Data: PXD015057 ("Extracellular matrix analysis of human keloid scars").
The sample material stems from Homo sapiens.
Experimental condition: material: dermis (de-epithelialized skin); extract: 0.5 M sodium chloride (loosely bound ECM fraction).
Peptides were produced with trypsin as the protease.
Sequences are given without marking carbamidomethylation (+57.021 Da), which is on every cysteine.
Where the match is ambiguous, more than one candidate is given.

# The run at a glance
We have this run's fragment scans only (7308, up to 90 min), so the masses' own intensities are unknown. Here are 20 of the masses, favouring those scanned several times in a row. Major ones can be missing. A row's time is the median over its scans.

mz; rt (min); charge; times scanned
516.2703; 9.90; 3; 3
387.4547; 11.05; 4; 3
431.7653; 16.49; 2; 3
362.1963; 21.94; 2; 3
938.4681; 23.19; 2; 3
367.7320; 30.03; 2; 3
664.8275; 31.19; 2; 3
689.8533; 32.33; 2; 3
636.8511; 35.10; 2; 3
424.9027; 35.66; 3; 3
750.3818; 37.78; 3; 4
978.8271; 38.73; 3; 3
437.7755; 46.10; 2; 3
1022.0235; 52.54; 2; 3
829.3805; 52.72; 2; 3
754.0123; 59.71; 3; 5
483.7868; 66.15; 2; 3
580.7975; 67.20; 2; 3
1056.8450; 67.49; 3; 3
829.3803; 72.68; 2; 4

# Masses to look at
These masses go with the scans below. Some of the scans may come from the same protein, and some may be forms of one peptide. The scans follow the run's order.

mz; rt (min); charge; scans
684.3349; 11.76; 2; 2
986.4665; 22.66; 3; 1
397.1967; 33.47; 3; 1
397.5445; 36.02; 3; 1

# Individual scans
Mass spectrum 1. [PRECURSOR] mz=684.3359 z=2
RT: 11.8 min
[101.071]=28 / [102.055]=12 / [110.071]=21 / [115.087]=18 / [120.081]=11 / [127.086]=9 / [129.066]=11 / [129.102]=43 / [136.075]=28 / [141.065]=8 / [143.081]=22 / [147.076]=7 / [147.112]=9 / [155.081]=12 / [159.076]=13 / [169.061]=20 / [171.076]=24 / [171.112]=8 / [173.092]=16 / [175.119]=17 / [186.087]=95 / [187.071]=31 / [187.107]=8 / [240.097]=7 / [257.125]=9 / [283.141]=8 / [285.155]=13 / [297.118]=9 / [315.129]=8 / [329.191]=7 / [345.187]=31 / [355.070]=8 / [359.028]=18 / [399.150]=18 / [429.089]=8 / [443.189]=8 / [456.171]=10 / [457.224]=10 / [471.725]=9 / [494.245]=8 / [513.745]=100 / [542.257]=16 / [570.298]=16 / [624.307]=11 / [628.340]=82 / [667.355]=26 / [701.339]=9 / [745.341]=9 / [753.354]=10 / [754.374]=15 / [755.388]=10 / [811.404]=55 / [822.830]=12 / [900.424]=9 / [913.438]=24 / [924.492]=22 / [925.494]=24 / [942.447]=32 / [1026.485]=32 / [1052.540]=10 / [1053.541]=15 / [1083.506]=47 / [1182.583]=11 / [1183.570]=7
Top hit: GQVGP[Oxidation]P[Oxidation]GDP[Oxidation]GLP[Oxidation]GR, low
From: Collagen alpha-1(VII) chain (COL7A1, Q02388), if the peptide is right
Labelled peaks:
101.071 Q immonium
169.061 b2-NH3
175.119 y1
186.087 b2
285.155 b3
345.187 y3
399.150 int(P[Oxidation]P[Oxidation]GD)
456.171 int(P[Oxidation]GDP[Oxidation]G)
457.224 y9^2
513.745 y10^2
542.257 y11^2
628.340 y6
913.438 y9
1026.485 y10
1083.506 y11
1182.583 y12

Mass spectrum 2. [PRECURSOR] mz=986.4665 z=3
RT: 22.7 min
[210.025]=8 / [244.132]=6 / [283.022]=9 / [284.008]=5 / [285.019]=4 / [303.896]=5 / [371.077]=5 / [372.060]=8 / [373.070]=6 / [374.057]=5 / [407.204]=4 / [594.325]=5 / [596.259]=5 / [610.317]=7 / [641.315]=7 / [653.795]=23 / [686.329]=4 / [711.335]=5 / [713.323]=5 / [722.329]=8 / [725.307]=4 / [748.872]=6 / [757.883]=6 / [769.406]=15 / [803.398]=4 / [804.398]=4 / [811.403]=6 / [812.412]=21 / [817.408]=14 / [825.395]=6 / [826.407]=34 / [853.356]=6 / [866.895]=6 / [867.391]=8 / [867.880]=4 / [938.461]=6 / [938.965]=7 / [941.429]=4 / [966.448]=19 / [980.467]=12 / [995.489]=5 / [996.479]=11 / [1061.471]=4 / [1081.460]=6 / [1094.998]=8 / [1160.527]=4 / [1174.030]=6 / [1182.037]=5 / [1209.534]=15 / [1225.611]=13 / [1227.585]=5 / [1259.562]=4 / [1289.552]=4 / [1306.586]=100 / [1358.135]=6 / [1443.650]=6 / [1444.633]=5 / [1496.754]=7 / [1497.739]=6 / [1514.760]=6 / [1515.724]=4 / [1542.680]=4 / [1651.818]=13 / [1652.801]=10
Top hit: SRYPHKPEIN[Deamidated]STTHPGADLQENFCR selected as M+2, high
From: Prothrombin (F2, P00734)
Labelled peaks:
407.204 b3
596.259 y4
641.315 b5
653.795 y11^2
713.323 y12-H2O^2
722.329 y12^2
725.307 y5
769.406 b6
825.395 b14^2
853.356 y6
866.895 y15^2
867.391 y15^2 M+1
966.448 y7
995.489 b8
1081.460 y8
1209.534 y10
1289.552 y11-NH3
1306.586 y11
1443.650 y12

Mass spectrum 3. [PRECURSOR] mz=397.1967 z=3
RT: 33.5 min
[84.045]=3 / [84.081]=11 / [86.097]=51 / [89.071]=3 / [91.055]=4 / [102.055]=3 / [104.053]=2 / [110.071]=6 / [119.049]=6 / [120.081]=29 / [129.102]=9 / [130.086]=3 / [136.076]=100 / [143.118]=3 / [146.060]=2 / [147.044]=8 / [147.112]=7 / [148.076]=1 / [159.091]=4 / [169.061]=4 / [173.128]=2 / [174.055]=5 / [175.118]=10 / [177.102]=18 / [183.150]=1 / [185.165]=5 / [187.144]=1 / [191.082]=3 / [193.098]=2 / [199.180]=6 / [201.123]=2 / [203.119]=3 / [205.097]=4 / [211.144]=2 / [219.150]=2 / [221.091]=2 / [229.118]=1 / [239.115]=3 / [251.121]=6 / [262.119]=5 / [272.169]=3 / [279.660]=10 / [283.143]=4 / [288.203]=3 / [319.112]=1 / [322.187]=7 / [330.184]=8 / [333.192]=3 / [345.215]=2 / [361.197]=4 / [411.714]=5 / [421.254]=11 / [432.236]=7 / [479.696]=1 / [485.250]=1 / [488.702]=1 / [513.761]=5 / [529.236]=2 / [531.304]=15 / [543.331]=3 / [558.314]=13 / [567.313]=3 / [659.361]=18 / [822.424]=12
Top hit: YGFYTHVFR, very high
From: Prothrombin (F2, P00734)
Labelled peaks:
110.071 H immonium
120.081 F immonium
136.076 Y immonium
175.118 y1
177.102 int(GF-CO)
193.098 a2
205.097 int(GF)
221.091 b2
239.115 int(TH)
279.660 y4^2
322.187 y2
330.184 y5^2
411.714 y6^2
421.254 y3
485.250 y7^2
513.761 y8^2
558.314 y4
659.361 y5
822.424 y6

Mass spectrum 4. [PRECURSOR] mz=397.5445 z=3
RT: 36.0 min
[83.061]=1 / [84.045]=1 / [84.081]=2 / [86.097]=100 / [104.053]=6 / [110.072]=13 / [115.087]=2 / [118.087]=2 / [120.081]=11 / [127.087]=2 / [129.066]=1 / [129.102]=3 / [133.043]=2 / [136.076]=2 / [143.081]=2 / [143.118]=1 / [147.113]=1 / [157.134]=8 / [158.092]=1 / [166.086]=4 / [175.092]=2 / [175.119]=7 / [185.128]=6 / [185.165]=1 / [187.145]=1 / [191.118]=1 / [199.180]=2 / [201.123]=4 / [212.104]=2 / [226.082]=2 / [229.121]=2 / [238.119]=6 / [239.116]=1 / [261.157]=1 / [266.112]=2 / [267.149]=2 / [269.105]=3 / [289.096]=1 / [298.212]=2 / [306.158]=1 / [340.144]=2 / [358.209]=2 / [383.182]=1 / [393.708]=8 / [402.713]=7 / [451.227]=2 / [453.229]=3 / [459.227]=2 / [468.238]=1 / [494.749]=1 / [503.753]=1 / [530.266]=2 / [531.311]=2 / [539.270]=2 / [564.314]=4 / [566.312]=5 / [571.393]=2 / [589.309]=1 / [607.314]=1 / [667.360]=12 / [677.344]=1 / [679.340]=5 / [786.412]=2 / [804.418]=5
Top hit: LAAMHTLFMR, very high
From: Eosinophil peroxidase (EPX, P11678)
Labelled peaks:
86.097 L/I immonium
104.053 M immonium
110.072 H immonium
115.087 int(AA-CO)
120.081 F immonium
143.081 int(AA)
157.134 a2
158.092 y1-NH3
175.119 y1
185.128 b2
239.116 int(HT)
269.105 int(MH)
306.158 y2
340.144 int(AMH)
393.708 y6-H2O^2
402.713 y6^2
453.229 y3
459.227 y7-H2O^2
468.238 y7^2
494.749 y8-H2O^2
503.753 y8^2
530.266 y9-H2O^2
539.270 y9^2
566.312 y4
667.360 y5
786.412 y6-H2O
804.418 y6

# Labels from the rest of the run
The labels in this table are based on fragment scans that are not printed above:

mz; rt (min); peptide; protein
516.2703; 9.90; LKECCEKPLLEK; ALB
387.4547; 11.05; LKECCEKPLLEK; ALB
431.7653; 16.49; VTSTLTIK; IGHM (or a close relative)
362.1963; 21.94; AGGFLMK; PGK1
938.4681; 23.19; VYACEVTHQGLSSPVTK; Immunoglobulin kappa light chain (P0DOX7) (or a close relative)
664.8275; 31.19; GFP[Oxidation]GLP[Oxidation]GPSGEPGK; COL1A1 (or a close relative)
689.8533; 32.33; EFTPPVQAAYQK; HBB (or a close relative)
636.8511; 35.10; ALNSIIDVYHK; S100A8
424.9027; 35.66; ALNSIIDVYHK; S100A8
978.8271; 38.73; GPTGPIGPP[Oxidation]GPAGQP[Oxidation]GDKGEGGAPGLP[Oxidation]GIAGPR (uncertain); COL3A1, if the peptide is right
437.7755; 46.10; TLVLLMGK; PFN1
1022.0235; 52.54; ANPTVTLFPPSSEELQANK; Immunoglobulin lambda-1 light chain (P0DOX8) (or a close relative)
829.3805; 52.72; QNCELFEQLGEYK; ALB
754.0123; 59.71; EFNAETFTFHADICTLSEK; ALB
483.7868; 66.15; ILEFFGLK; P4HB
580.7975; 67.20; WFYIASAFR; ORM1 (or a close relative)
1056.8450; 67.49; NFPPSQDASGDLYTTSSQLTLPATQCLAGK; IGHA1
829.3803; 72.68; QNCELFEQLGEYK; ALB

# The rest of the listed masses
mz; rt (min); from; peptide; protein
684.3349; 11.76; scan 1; GQVGP[Oxidation]P[Oxidation]GDP[Oxidation]GLP[Oxidation]GR (only a guess); COL7A1, if the peptide is right
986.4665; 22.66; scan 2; SRYPHKPEIN[Deamidated]STTHPGADLQENFCR selected as M+2; F2
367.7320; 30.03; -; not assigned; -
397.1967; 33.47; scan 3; YGFYTHVFR; F2
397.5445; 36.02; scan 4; LAAMHTLFMR; EPX
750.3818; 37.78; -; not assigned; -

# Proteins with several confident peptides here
- Scans 2 and 3: 2 peptides of Prothrombin (F2, P00734). These scans cover residues 134-158 and 600-608 of its 622 residues.